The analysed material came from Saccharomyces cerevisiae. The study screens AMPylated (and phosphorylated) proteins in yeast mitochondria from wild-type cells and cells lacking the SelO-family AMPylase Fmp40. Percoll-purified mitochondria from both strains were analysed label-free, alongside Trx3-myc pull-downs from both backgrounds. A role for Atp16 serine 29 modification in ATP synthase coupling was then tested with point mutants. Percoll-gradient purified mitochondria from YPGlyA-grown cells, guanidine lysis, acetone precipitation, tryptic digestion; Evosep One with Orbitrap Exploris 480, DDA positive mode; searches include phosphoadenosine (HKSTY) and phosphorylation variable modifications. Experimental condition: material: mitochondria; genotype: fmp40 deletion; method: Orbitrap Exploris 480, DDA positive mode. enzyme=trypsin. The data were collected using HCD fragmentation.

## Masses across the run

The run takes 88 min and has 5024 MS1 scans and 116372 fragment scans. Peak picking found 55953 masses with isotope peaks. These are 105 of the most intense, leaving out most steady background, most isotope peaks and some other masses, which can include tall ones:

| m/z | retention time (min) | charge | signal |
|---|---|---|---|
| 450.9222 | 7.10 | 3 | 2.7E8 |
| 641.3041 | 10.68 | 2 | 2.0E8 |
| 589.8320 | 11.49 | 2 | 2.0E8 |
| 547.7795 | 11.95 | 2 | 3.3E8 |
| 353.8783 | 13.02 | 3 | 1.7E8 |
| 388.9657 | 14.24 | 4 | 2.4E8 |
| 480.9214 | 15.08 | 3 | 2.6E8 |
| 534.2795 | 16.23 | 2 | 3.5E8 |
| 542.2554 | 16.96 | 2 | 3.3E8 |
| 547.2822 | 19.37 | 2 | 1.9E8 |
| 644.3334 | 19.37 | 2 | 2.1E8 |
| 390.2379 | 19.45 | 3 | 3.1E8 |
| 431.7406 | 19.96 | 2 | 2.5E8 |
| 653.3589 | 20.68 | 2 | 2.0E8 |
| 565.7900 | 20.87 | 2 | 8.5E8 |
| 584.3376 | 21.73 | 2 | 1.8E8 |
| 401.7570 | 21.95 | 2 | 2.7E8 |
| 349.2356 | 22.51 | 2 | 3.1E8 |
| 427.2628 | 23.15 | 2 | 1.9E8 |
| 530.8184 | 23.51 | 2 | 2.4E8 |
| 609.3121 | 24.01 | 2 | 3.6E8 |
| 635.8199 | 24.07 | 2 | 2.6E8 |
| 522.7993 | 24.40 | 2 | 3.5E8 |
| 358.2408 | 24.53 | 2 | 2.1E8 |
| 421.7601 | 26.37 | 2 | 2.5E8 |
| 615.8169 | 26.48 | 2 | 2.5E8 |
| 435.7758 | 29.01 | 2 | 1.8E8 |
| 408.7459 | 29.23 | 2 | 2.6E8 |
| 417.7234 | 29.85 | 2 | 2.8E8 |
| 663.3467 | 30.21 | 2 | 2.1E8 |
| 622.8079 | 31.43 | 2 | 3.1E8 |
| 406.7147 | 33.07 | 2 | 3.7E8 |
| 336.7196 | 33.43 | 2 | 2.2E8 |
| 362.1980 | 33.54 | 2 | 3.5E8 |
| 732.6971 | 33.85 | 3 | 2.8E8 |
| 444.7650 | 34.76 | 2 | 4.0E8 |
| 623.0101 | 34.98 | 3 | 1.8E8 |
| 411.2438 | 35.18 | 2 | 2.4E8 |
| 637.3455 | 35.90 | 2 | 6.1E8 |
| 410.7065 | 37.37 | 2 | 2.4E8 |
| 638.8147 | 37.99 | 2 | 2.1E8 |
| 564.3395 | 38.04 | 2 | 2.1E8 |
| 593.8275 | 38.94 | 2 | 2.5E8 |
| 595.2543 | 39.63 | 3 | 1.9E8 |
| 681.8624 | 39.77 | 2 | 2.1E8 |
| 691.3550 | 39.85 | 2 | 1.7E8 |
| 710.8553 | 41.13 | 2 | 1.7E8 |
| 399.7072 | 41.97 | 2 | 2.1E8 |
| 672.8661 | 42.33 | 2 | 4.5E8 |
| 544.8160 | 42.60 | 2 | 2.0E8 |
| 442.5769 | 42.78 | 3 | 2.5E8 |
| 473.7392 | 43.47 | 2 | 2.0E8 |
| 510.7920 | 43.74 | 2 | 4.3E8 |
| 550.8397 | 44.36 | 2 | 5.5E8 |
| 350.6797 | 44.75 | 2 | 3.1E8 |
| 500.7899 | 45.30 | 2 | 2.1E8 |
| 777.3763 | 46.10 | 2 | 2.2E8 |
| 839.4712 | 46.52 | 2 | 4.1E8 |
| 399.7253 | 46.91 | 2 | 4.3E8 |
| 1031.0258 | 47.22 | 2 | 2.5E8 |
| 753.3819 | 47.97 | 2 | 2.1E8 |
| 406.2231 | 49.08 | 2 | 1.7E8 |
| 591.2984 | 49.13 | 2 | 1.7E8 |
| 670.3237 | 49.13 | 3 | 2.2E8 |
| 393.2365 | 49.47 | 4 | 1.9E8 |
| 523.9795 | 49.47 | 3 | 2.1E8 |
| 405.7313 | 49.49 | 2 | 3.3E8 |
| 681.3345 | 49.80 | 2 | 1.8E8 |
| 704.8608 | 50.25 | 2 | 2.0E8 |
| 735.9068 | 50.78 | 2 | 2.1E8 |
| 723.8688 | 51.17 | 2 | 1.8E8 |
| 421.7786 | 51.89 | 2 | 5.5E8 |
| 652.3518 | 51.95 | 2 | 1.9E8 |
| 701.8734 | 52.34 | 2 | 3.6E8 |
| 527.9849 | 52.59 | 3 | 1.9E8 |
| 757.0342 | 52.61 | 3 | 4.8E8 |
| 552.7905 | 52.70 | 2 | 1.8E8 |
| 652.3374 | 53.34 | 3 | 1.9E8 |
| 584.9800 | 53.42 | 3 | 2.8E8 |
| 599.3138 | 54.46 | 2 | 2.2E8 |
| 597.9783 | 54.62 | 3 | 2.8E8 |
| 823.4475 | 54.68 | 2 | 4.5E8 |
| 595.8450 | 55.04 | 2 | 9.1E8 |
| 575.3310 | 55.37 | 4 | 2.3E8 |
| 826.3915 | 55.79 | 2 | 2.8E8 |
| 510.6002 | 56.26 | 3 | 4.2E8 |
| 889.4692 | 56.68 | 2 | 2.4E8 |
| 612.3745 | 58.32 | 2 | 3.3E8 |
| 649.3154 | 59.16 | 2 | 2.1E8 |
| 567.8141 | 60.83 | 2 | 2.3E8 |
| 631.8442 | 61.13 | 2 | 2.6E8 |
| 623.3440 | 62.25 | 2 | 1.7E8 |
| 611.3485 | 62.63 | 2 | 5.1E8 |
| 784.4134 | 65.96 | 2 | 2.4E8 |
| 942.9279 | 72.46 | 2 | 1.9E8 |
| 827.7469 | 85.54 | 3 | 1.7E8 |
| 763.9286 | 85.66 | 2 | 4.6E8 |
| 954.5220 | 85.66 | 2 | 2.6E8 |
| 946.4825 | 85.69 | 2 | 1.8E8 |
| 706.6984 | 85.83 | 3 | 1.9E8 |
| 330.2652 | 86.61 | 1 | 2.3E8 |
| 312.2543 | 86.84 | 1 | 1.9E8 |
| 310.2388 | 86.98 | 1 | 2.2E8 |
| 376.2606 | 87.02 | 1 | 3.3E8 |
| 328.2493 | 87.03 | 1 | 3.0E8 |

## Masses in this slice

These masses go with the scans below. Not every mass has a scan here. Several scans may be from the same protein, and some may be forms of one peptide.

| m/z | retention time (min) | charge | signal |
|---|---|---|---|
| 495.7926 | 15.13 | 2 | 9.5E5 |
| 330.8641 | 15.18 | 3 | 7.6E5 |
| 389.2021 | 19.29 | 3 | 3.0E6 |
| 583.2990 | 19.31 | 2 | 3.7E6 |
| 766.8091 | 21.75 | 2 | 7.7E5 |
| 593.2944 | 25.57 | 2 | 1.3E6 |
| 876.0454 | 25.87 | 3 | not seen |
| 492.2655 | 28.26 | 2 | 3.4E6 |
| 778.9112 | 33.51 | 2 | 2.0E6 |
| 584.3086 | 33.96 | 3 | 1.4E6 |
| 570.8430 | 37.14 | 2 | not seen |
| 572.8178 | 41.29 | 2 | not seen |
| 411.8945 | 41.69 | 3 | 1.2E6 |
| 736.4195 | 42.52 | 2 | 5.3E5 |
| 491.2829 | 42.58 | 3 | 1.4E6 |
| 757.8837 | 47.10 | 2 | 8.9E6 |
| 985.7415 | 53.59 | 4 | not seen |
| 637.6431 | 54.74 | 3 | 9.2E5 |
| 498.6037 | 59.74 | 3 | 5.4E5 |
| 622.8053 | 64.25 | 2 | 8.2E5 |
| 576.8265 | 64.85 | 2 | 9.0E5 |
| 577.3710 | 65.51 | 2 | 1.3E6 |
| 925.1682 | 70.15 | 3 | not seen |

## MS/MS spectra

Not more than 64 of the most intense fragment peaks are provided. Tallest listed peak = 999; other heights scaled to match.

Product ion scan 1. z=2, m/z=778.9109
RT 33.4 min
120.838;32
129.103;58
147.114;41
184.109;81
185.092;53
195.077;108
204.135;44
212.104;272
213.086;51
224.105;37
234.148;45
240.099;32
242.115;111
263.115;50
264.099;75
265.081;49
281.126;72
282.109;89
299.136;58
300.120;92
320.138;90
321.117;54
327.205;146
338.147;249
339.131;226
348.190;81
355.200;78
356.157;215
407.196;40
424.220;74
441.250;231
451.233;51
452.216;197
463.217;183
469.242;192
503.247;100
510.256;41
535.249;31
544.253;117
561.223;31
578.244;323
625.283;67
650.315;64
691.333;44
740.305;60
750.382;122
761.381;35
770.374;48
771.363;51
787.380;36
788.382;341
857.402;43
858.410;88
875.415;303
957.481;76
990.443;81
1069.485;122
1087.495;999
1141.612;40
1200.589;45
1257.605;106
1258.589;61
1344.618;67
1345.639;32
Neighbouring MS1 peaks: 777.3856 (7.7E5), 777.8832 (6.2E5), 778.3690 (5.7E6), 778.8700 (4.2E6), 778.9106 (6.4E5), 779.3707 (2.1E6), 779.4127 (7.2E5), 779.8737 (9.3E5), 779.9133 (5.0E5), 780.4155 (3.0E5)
Leading candidate: VGGTTAIVAHFPSN[Deamidated]GK
Match confidence: 0.80
Alternatives: something unlisted 0.20
Annotated peaks: 469.242 is b6-H2O, 503.247 is y5, 858.410 is y8, 957.481 is y9, 650.315 is y6, 129.103 is a2, 204.135 is y2, 147.114 is y1, 1141.612 is y11, 787.380 is y7

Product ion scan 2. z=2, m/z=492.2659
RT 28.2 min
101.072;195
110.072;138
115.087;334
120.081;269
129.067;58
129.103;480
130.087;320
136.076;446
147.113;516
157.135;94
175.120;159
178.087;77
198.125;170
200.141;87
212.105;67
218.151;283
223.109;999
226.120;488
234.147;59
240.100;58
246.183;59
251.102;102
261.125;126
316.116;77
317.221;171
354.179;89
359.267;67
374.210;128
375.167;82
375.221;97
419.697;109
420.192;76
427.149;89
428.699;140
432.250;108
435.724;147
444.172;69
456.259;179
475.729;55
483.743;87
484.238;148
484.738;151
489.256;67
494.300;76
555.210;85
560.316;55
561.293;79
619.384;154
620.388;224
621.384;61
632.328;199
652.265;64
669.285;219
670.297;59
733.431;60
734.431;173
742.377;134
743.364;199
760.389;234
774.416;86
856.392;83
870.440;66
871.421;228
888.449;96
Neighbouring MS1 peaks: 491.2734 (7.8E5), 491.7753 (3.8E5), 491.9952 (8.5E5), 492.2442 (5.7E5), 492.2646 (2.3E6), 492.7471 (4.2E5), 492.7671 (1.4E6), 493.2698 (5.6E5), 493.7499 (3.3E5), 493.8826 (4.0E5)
Leading candidate: SYNPYLVK
Match confidence: 0.99
Annotated peaks: 223.109 is a2, 147.113 is y1, 129.103 is y1-H2O, 136.076 is immonium Y, 130.087 is y1-NH3, 619.384 is y5, 374.210 is PYL internal, 251.102 is b2, 375.167 is YNP internal, 359.267 is y3, 733.431 is y6, 246.183 is y2

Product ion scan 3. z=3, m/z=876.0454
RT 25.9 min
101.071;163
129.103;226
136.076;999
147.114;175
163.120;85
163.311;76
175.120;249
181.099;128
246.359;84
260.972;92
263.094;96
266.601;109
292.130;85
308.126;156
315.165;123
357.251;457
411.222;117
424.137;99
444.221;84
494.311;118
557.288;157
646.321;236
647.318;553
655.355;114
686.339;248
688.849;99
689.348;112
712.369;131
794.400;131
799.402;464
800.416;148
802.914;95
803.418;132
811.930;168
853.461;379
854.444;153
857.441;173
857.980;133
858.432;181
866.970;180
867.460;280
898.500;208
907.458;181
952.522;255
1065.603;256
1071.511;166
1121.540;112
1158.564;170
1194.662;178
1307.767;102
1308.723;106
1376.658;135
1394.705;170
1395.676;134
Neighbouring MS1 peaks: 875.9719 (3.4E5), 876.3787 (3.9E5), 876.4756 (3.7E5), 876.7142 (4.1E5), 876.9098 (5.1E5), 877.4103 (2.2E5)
Leading candidate: SGYQSNNSHGDAYSSGSQSGPFTYK
Match confidence: 0.90
Annotated peaks: 136.076 is immonium Y, 799.402 is y7, 129.103 is y1-H2O, 147.114 is y1, 1158.564 is y11, 1071.511 is y10, 101.071 is immonium Q, 308.126 is b3, 712.369 is y6, 411.222 is y3, 655.355 is y5

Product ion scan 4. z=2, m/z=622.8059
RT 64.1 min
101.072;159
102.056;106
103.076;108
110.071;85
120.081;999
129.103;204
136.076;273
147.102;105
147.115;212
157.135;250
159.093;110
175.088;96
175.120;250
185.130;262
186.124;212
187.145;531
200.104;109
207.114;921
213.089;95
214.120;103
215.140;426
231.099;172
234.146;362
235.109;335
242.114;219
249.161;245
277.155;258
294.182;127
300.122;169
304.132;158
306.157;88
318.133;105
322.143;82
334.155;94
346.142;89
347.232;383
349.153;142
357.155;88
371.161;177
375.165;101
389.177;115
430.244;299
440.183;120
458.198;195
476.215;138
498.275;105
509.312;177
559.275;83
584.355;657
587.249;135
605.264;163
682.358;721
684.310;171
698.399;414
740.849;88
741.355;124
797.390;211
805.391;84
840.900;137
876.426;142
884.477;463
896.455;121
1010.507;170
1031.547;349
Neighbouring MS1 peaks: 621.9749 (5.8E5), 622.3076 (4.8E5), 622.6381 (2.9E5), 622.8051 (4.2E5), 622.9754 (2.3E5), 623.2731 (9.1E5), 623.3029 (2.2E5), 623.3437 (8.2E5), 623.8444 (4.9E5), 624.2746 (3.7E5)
Leading candidate: SFNVDPSGFFK
Match confidence: 0.99
Annotated peaks: 120.081 is immonium F, 207.114 is a2, 682.358 is y6, 235.109 is b2, 277.155 is y2-NH3, 242.114 is PSG internal, 147.115 is y1, 797.390 is y7, 129.103 is y1-H2O, 1010.507 is y9, 300.122 is DPS internal, 349.153 is b3, 476.215 is FNVD internal, 294.182 is y2, 896.455 is y8, 498.275 is y4

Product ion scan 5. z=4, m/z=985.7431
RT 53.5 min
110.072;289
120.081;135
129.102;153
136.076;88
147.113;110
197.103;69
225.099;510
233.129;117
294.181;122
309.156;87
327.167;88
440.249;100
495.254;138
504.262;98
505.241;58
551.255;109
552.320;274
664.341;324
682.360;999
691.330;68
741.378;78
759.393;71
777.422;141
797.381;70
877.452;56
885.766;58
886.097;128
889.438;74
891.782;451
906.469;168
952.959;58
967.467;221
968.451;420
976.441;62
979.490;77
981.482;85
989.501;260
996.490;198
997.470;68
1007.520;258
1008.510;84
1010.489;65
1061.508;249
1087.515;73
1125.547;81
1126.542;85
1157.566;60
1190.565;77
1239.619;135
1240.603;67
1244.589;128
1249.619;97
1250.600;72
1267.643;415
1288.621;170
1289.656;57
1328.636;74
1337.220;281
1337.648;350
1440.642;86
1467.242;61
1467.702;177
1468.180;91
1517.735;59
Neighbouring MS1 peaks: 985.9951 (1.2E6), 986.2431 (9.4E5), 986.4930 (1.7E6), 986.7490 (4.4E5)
Against scan 4, this peptide measures about 2695.35 Da heavier. Recurring here: that scan's y1, y2, y6, y7 and y9.
Leading candidate: HSPTQIIETPYPPTQKPNSNIQSHSFNVDPSGFFK
Match confidence: 0.99
Annotated peaks: 682.360 is y6, 225.099 is b2, 891.782 is y24+++, 1267.643 is b11, 664.341 is b6, 110.072 is immonium H, 989.501 is b9-H2O, 1007.520 is b9, 1061.508 is y19++, 1288.621 is y23++, 906.469 is b8, 129.102 is y1-H2O, 777.422 is b7, 495.254 is b9-H2O++, 120.081 is immonium F, 1244.589 is y11, 294.181 is y2, 147.113 is y1, 551.255 is b5, 440.249 is PTQI internal, 504.262 is b9++, 1249.619 is b11-H2O, 136.076 is immonium Y, 327.167 is PTQ internal, 309.156 is PTQ-H2O internal, 981.482 is p-NH3++++, 1125.547 is y20++, 1328.636 is y24-NH3++, 889.438 is b8-NH3, 1250.600 is b11-NH3, 797.381 is y7, 197.103 is a2, 691.330 is y12++, 1010.489 is y9, 1467.242 is y26++, 1157.566 is y10, 1517.735 is y27++

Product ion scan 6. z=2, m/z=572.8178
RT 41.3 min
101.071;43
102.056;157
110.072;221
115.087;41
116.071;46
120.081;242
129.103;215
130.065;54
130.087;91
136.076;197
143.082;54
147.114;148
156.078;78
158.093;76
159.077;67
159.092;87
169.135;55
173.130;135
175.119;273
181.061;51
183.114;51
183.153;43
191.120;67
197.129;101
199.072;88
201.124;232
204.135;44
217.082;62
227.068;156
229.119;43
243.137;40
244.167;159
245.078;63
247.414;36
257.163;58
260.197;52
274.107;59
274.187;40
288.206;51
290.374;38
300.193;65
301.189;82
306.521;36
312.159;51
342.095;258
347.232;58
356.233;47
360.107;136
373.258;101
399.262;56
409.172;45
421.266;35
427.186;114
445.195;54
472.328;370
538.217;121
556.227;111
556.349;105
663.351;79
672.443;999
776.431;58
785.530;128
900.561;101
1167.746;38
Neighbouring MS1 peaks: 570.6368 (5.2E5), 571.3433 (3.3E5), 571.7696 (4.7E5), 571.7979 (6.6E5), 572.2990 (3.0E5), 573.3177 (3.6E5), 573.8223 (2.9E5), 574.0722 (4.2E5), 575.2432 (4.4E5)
Leading candidate: EDDITVVVVR
Match confidence: 0.99
Annotated peaks: 672.443 is y6, 472.328 is y4, 175.119 is y1, 342.095 is b3-H2O, 201.124 is TV internal, 102.056 is a1, 227.068 is b2-H2O, 360.107 is b3, 173.130 is TV-CO internal, 785.530 is y7, 556.227 is b5-H2O, 900.561 is y8, 373.258 is y3, 158.093 is y1-NH3, 300.193 is TVV internal, 245.078 is b2, 217.082 is a2, 257.163 is y2-NH3, 399.262 is TVVV internal, 445.195 is DDIT internal, 183.114 is TV-H2O internal, 356.233 is y3-NH3, 229.119 is DI internal, 274.187 is y2

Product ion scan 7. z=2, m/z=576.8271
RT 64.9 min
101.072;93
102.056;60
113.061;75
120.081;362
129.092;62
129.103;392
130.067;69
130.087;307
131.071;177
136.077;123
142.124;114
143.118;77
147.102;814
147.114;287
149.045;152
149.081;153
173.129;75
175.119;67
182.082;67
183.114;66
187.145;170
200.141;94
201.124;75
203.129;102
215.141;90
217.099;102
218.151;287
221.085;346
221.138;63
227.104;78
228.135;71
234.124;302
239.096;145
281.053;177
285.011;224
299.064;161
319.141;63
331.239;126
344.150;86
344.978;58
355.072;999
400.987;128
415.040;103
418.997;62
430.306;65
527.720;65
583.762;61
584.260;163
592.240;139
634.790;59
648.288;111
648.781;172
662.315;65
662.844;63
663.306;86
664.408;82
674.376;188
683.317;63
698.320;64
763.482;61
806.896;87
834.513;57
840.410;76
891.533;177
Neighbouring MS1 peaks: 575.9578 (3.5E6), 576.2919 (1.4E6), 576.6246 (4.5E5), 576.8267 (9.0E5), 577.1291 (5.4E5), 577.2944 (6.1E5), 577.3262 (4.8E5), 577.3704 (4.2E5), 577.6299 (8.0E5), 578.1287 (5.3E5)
Leading candidate: NFGAVLQYIK
Match confidence: 0.99
Annotated peaks: 129.103 is y1-H2O, 120.081 is immonium F, 130.087 is y1-NH3, 234.124 is a2, 147.114 is y1, 891.533 is y8, 136.077 is immonium Y, 101.072 is immonium Q, 664.408 is y5, 319.141 is b3, 763.482 is y6, 834.513 is y7

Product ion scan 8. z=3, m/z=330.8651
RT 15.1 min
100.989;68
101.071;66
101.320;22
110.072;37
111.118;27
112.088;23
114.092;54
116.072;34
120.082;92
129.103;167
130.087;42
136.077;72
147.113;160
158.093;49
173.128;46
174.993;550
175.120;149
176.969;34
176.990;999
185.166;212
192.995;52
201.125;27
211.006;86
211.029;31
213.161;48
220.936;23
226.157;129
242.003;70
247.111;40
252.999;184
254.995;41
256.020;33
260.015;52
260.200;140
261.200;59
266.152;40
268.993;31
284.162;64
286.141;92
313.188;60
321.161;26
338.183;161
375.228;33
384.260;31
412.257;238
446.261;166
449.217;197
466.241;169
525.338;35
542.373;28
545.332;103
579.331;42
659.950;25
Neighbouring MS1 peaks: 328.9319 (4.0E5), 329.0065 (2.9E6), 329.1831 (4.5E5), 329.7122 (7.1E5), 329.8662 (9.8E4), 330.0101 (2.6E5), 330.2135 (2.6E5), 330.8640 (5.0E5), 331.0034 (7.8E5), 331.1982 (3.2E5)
Leading candidate: KPSVLQYR
Match confidence: 0.99
Annotated peaks: 412.257 is b4, 449.217 is y3-NH3, 466.241 is y3, 338.183 is y2, 175.120 is y1, 226.157 is b2, 136.077 is immonium Y, 101.071 is immonium Q, 284.162 is PSV internal, 313.188 is b3, 158.093 is y1-NH3, 579.331 is y4, 266.152 is PSV-H2O internal, 525.338 is b5, 384.260 is a4, 321.161 is y2-NH3, 112.088 is immonium R-NH3

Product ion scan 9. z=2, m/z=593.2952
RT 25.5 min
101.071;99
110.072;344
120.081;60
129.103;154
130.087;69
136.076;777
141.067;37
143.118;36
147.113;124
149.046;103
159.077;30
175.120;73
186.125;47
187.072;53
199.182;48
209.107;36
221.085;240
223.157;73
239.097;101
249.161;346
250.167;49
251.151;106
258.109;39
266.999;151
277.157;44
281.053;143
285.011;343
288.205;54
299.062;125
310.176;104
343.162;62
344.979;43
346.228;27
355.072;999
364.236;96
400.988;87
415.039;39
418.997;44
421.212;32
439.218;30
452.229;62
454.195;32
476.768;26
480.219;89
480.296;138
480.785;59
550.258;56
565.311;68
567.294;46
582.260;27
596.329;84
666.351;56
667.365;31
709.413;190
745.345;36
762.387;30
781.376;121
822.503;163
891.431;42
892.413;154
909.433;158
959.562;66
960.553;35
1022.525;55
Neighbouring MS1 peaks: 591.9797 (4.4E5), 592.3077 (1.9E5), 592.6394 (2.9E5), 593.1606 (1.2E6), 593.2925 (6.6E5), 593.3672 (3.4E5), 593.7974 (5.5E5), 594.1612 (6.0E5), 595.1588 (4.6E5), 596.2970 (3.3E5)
Leading candidate: YLQDVQEYK
Match confidence: 0.99
Annotated peaks: 136.076 is immonium Y, 249.161 is a2, 909.433 is y7, 129.103 is y1-H2O, 892.413 is y7-NH3, 147.113 is y1, 781.376 is y6, 310.176 is y2, 101.071 is immonium Q, 130.087 is y1-NH3, 343.162 is QDV internal, 666.351 is y5, 550.258 is y4-NH3, 1022.525 is y8, 277.157 is b2, 891.431 is y7-H2O, 421.212 is y3-H2O, 439.218 is y3

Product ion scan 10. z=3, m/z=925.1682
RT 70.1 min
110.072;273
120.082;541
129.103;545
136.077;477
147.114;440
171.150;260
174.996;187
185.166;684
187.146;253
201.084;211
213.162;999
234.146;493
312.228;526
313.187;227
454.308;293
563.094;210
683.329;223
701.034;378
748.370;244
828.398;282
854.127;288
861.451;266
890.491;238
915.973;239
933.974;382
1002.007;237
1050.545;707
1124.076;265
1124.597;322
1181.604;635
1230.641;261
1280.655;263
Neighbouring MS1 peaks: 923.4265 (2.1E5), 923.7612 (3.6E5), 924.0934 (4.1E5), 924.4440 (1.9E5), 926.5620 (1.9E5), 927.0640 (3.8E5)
Leading candidate: LVVVNFPHSIADATRFENEVSIVSK selected as M+2
Match confidence: 0.80
Alternatives: LVVVN[Deamidated]FPHSIADATRFENEVSIVSK selected as M+1 0.10
Annotated peaks, taking the likeliest candidate: 213.162 is b2, 1050.545 is y19++, 185.166 is a2, 129.103 is y1-H2O, 120.082 is immonium F, 312.228 is b3, 234.146 is y2, 147.114 is y1, 110.072 is immonium H, 1124.076 is y20++, 1230.641 is y22++, 1002.007 is y18++, 313.187 is VVN internal

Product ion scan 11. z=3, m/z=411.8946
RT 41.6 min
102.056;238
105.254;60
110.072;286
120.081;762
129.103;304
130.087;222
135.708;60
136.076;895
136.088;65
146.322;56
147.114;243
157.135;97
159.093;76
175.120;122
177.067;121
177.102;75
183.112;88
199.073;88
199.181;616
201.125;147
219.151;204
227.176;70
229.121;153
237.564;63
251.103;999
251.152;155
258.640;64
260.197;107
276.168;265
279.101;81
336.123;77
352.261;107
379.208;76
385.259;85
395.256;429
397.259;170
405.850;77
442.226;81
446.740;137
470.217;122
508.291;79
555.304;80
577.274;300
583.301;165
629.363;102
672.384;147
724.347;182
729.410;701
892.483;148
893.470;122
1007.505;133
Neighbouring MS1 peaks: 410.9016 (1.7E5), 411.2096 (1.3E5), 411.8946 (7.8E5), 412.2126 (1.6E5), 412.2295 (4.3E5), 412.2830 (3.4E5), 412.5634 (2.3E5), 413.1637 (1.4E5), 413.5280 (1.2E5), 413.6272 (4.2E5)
Leading candidate: LLDYGFQHLK
Match confidence: 0.99
Annotated peaks: 251.103 is DY-CO internal, 136.076 is immonium Y, 120.081 is immonium F, 729.410 is y6, 199.181 is a2, 129.103 is y1-H2O, 110.072 is immonium H, 147.114 is y1, 130.087 is y1-NH3, 397.259 is y3, 251.152 is HL internal, 229.121 is LD internal, 892.483 is y7, 201.125 is LD-CO internal, 672.384 is y5, 446.740 is y7++, 1007.505 is y8, 470.217 is GFQH internal, 260.197 is y2, 279.101 is DY internal, 508.291 is y4-NH3, 336.123 is DYG internal, 227.176 is b2

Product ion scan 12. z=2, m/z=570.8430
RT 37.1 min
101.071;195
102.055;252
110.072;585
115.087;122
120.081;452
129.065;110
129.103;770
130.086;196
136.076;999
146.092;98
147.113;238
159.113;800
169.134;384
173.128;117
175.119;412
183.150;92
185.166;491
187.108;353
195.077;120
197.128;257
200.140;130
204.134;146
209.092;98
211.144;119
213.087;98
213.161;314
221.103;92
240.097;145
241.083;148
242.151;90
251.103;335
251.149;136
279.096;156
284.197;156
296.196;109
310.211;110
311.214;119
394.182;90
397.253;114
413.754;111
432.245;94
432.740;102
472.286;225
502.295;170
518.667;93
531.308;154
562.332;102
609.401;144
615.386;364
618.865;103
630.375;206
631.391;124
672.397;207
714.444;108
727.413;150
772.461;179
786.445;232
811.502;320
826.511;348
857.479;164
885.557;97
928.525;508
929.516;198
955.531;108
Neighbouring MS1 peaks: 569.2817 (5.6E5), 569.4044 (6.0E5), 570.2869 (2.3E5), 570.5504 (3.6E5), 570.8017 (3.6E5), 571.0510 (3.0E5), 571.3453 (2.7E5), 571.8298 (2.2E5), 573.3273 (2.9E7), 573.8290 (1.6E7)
Leading candidate: VLAANSLPISR
Match confidence: 0.99
Annotated peaks: 928.525 is y9, 185.166 is a2, 175.119 is y1, 213.161 is b2, 786.445 is y7, 472.286 is y4, 672.397 is y6, 857.479 is y8, 284.197 is b3, 562.332 is p-NH3++

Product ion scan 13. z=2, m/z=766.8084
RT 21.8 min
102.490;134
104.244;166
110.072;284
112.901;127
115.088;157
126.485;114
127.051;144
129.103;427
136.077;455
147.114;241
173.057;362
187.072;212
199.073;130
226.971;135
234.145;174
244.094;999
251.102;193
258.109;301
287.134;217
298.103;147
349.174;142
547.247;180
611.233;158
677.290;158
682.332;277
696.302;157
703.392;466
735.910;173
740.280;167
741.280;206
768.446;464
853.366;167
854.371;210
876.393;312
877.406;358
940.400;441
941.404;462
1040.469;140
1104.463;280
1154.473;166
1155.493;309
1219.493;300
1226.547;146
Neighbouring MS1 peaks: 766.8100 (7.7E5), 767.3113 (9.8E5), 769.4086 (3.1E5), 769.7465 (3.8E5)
Leading candidate: GDAADYSLEM[Oxidation]DDSK
Match confidence: 0.99
Annotated peaks: 244.094 is b3, 941.404 is y8 iso1, 136.077 is immonium Y, 940.400 is y8, 129.103 is y1-H2O, 173.057 is b2, 258.109 is DAA internal, 147.114 is y1, 234.145 is y2, 740.280 is y6, 853.366 is y7, 611.233 is y5, 349.174 is y3

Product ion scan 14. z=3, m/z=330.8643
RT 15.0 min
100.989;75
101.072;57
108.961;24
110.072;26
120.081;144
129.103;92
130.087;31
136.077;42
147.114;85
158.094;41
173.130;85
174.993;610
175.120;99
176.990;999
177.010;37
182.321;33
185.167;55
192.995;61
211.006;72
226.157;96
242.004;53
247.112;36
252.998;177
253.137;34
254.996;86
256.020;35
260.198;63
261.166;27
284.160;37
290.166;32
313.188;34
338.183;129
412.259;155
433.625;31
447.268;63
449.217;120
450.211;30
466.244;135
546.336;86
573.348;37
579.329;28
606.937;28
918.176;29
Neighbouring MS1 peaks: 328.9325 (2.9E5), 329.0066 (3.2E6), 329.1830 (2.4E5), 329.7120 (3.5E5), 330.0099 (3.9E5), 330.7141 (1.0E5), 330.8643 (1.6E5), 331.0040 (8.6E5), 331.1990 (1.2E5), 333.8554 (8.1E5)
The same precursor as scan 8 and at about the same time. The peaks in common include that scan's b2, b3, b4, y1, y2, y3 and y4.
Leading candidate: KPSVLQYR
Match confidence: 0.99
Annotated peaks: 412.259 is b4, 466.244 is y3, 338.183 is y2, 449.217 is y3-NH3, 175.120 is y1, 226.157 is b2, 101.072 is immonium Q, 136.077 is immonium Y, 158.094 is y1-NH3, 284.160 is PSV internal, 313.188 is b3, 290.166 is y4++, 579.329 is y4

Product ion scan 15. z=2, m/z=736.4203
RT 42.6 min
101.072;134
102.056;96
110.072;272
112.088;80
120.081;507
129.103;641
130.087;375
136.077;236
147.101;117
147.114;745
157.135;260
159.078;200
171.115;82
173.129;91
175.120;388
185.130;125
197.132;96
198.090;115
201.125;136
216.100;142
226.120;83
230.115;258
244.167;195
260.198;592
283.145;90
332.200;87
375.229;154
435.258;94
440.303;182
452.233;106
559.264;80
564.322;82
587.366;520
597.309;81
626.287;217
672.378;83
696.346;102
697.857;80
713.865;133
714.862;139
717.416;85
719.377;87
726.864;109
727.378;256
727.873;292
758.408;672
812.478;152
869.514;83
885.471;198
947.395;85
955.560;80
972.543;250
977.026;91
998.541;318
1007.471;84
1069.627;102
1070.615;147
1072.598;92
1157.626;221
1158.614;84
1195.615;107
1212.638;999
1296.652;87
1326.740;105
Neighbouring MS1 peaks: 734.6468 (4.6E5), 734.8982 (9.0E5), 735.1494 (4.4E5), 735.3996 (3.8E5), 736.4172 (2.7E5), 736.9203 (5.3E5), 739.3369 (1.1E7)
Leading candidate: RVAIFPQGEVDIK
Match confidence: 0.99
Annotated peaks: 1212.638 is b11, 147.114 is y1, 129.103 is y1-H2O, 260.198 is y2, 587.366 is b5, 120.081 is immonium F, 130.087 is y1-NH3, 998.541 is b9, 885.471 is y8, 440.303 is b4, 375.229 is y3, 812.478 is b7, 101.072 is immonium Q, 1195.615 is b11-NH3, 102.056 is immonium E, 435.258 is b8++, 332.200 is AIF internal, 869.514 is b8, 112.088 is immonium R-NH3

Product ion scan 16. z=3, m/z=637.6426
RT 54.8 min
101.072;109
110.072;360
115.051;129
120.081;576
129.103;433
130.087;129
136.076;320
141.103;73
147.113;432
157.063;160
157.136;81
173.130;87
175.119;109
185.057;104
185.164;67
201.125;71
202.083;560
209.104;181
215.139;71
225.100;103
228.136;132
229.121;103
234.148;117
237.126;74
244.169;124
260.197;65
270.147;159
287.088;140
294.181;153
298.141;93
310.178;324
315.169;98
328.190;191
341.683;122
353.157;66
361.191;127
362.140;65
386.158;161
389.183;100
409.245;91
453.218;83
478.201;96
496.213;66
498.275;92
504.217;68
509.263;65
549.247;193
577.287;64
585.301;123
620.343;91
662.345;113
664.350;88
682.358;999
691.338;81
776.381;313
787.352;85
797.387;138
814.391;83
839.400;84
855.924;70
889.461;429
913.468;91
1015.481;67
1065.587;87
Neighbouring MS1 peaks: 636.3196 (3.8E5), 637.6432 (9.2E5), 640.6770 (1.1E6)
Against scan 4, the neutral mass is about 666.31 Da heavier. Recurring here: scan 4's y1, y2, y4, y6 and y7.
Leading candidate: SNIQSHSFNVDPSGFFK
Match confidence: 0.99
Annotated peaks: 682.358 is y6, 120.081 is immonium F, 202.083 is b2, 129.103 is y1-H2O, 147.113 is y1, 110.072 is immonium H, 294.181 is y2, 797.387 is y7, 228.136 is NI internal, 130.087 is y1-NH3, 361.191 is FNV internal, 585.301 is y5, 341.683 is y6++, 101.072 is immonium Q, 185.057 is b2-NH3, 225.100 is SH internal, 389.183 is PSGF internal, 315.169 is b3, 298.141 is b3-NH3, 498.275 is y4, 664.350 is y6-H2O, 691.338 is y12++, 353.157 is QSH internal

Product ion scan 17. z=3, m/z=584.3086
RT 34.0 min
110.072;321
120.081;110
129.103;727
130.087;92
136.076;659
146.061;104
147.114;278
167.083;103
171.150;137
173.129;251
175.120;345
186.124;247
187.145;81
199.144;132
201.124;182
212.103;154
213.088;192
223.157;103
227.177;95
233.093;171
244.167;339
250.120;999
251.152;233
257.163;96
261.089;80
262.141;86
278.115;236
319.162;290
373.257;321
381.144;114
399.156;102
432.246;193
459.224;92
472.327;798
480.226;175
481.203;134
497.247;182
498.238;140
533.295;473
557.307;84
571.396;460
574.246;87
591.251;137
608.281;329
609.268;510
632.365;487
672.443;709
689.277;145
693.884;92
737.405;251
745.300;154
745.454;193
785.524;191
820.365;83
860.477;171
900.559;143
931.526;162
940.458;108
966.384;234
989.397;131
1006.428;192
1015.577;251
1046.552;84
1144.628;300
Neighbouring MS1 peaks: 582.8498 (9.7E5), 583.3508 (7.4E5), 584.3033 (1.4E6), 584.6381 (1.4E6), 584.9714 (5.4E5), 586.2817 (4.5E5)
Compared with scan 6, this peptide measures about 606.28 Da heavier. Shared peaks include that scan's y1, y3, y4, y6, y7 and y8. Shifted by that mass: scan 6's b3 to 966.384 (b9 here).
Leading candidate: NYSGGKEDDITVVVVR
Match confidence: 0.99
Annotated peaks: 250.120 is a2, 472.327 is y4, 672.443 is y6, 136.076 is immonium Y, 571.396 is y5, 175.120 is y1, 373.257 is y3, 1144.628 is y10, 173.129 is TV-CO internal, 737.405 is y14++, 1015.577 is y9, 186.124 is GK internal, 278.115 is b2, 966.384 is b9, 785.524 is y7, 201.124 is TV internal, 900.559 is y8, 171.150 is VV-CO internal, 199.144 is VV internal, 257.163 is y2-NH3, 693.884 is y13++, 261.089 is b2-NH3

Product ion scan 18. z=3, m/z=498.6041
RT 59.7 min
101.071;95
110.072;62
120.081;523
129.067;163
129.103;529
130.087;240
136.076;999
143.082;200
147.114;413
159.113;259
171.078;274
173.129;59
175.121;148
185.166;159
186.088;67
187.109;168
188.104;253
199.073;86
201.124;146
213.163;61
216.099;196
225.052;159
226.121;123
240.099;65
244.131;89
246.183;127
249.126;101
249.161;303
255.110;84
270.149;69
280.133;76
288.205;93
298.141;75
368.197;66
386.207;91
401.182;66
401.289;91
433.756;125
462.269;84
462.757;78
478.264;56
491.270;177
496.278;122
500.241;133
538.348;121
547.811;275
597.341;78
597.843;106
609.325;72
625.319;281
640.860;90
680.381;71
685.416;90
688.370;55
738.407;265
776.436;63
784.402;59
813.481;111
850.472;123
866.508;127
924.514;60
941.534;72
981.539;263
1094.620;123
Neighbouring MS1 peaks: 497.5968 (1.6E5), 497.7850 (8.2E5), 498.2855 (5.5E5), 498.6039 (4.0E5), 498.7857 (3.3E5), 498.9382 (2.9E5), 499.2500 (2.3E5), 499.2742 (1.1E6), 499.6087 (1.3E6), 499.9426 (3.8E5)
Leading candidate: YLFEQQFHILR
Match confidence: 0.99
Annotated peaks: 136.076 is immonium Y, 120.081 is immonium F, 249.161 is a2, 175.121 is y1, 538.348 is y4, 813.481 is y6, 101.071 is immonium Q, 288.205 is y2, 401.289 is y3, 685.416 is y5, 462.757 is y7-NH3++, 941.534 is y7, 609.325 is y9++, 110.072 is immonium H, 924.514 is y7-NH3

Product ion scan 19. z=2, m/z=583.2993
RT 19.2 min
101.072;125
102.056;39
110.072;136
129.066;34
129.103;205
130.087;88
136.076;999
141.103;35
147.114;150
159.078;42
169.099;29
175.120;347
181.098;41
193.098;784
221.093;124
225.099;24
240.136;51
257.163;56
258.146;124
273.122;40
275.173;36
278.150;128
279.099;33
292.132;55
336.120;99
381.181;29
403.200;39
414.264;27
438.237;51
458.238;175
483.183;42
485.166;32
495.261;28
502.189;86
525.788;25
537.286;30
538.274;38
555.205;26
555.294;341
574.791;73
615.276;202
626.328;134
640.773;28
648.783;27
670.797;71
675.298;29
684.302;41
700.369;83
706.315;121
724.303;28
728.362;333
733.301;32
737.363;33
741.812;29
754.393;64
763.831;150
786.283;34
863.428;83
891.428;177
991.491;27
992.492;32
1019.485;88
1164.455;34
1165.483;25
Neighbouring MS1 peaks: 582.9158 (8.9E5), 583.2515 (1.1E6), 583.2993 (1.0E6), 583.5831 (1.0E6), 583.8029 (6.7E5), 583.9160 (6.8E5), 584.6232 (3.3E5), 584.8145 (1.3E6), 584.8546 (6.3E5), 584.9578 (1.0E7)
Leading candidate: DRDDLIYQK
Match confidence: 0.99
Annotated peaks: 136.076 is immonium Y, 728.362 is b6, 129.103 is y1-H2O, 615.276 is b5, 891.428 is b7, 147.114 is y1, 101.072 is immonium Q, 258.146 is y2-NH3, 1019.485 is b8, 130.087 is y1-NH3, 502.189 is b4, 700.369 is a6, 863.428 is a7, 574.791 is p-NH3++, 257.163 is y2-H2O, 438.237 is y3, 275.173 is y2, 485.166 is b4-NH3, 992.492 is a8 iso1, 991.491 is a8, 525.788 is y8++

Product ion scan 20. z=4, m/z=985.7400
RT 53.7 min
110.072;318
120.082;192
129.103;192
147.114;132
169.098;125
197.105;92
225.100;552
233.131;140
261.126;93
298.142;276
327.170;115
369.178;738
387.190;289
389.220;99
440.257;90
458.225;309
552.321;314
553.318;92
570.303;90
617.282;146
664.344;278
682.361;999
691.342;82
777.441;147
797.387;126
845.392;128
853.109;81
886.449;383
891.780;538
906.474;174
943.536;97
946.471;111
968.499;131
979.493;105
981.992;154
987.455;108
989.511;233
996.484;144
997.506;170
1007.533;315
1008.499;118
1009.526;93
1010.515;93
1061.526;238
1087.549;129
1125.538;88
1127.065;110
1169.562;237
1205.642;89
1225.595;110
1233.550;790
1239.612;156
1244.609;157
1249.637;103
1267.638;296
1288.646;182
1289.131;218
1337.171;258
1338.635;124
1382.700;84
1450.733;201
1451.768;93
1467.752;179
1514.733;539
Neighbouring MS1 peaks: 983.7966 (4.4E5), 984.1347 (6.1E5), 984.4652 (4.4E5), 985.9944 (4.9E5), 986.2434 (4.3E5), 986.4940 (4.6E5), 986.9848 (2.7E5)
Same precursor as scan 5 and at about the same time. Shared peaks include that scan's y6, y7, y11, y12++, y19++, y20++, y23++ and y24+++.
Leading candidate: HSPTQIIETPYPPTQKPNSNIQSHSFNVDPSGFFK
Match confidence: 0.90
Annotated peaks: 682.361 is y6, 225.100 is b2, 891.780 is y24+++, 110.072 is immonium H, 1007.533 is b9, 552.321 is PPTQK internal, 1267.638 is b11, 664.344 is b6, 1337.171 is y24++, 1061.526 is y19++, 989.511 is b9-H2O, 120.082 is immonium F, 129.103 is y1-H2O, 1288.646 is y23++, 906.474 is b8, 1244.609 is y11, 777.441 is b7, 233.131 is PY-CO internal, 147.114 is y1, 1087.549 is b10-NH3, 797.387 is y7, 327.170 is PTQ internal, 1249.637 is b11-H2O, 389.220 is b7++, 1010.515 is y9, 261.126 is PY internal, 197.105 is a2, 440.257 is PTQI internal, 1125.538 is y20++, 691.342 is y12++

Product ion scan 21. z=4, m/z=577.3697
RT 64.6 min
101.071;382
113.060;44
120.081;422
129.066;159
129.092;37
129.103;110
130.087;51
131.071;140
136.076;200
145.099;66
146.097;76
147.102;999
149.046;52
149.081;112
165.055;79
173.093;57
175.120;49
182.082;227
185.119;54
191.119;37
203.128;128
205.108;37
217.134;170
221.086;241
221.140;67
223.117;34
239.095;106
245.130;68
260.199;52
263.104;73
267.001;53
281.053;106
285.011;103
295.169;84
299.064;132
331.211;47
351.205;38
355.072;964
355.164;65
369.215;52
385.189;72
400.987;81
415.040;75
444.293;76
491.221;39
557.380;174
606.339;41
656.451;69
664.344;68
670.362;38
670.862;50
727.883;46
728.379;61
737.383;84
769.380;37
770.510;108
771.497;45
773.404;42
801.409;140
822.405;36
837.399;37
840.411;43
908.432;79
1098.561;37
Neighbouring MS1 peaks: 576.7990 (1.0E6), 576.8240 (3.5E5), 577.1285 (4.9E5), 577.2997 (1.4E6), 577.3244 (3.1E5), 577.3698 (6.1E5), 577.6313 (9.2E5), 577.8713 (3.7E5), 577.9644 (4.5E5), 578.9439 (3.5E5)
Leading candidate: none found

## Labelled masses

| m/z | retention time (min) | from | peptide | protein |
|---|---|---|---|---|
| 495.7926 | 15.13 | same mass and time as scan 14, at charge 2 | KPSVLQYR | PET54 |
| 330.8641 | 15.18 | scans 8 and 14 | KPSVLQYR | PET54 |
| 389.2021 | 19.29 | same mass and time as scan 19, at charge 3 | DRDDLIYQK | PTC7 |
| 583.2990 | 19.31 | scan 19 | DRDDLIYQK | PTC7 |
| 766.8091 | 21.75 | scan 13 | GDAADYSLEM[Oxidation]DDSK | PET54 |
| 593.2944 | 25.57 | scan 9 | YLQDVQEYK | AI4 |
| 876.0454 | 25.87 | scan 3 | SGYQSNNSHGDAYSSGSQSGPFTYK | PTC7 |
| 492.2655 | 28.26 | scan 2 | SYNPYLVK | PET54 |
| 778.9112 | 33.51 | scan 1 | VGGTTAIVAHFPSN[Deamidated]GK (uncertain) | PTC7, if the peptide is right |
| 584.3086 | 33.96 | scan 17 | NYSGGKEDDITVVVVR | PTC7 |
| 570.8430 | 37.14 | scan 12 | VLAANSLPISR | AEP3 |
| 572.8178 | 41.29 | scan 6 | EDDITVVVVR | PTC7 |
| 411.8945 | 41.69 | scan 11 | LLDYGFQHLK | AEP3 |
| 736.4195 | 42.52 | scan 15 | RVAIFPQGEVDIK | AIM36 |
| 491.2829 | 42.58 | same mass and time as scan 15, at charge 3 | RVAIFPQGEVDIK | AIM36 |
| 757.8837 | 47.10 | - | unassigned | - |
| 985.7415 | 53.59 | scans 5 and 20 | HSPTQIIETPYPPTQKPNSNIQSHSFNVDPSGFFK | NUC1 |
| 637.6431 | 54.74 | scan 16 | SNIQSHSFNVDPSGFFK | NUC1 |
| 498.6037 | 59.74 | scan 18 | YLFEQQFHILR | ECM18 |
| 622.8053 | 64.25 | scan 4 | SFNVDPSGFFK | NUC1 |
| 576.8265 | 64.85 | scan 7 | NFGAVLQYIK | AEP3 |
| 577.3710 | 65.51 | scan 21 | unassigned | - |
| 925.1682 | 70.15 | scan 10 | LVVVNFPHSIADATRFENEVSIVSK selected as M+2 (uncertain) | AIM36 |

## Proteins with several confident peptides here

- Scans 2, 8, 13 and 14: 3 peptides of Protein PET54 (PET54, P10834). These scans cover residues 50-65 and 272-285 of its 293 residues.
- Scans 3, 6, 17 and 19: 4 peptides of Protein phosphatase 2C homolog 7, mitochondrial (PTC7, P38797). These scans cover residues 38-62, 71-79 and 326-341 of its 343 residues. Scan 1 may belong here too.
- Scans 4, 5, 16 and 20: 3 peptides of Mitochondrial nuclease (NUC1, P08466). These scans cover residues 27-61 of its 329 residues.
- Scans 7, 11 and 12: 3 peptides of ATPase expression protein 3 (AEP3, Q12089). These scans cover residues 350-360, 382-391 and 452-461 of its 606 residues.
- Scans 10 and 15: 2 peptides of Altered inheritance of mitochondria protein 36, mitochondrial (AIM36, Q03798). These scans cover residues 106-118 and 206-230 of its 255 residues.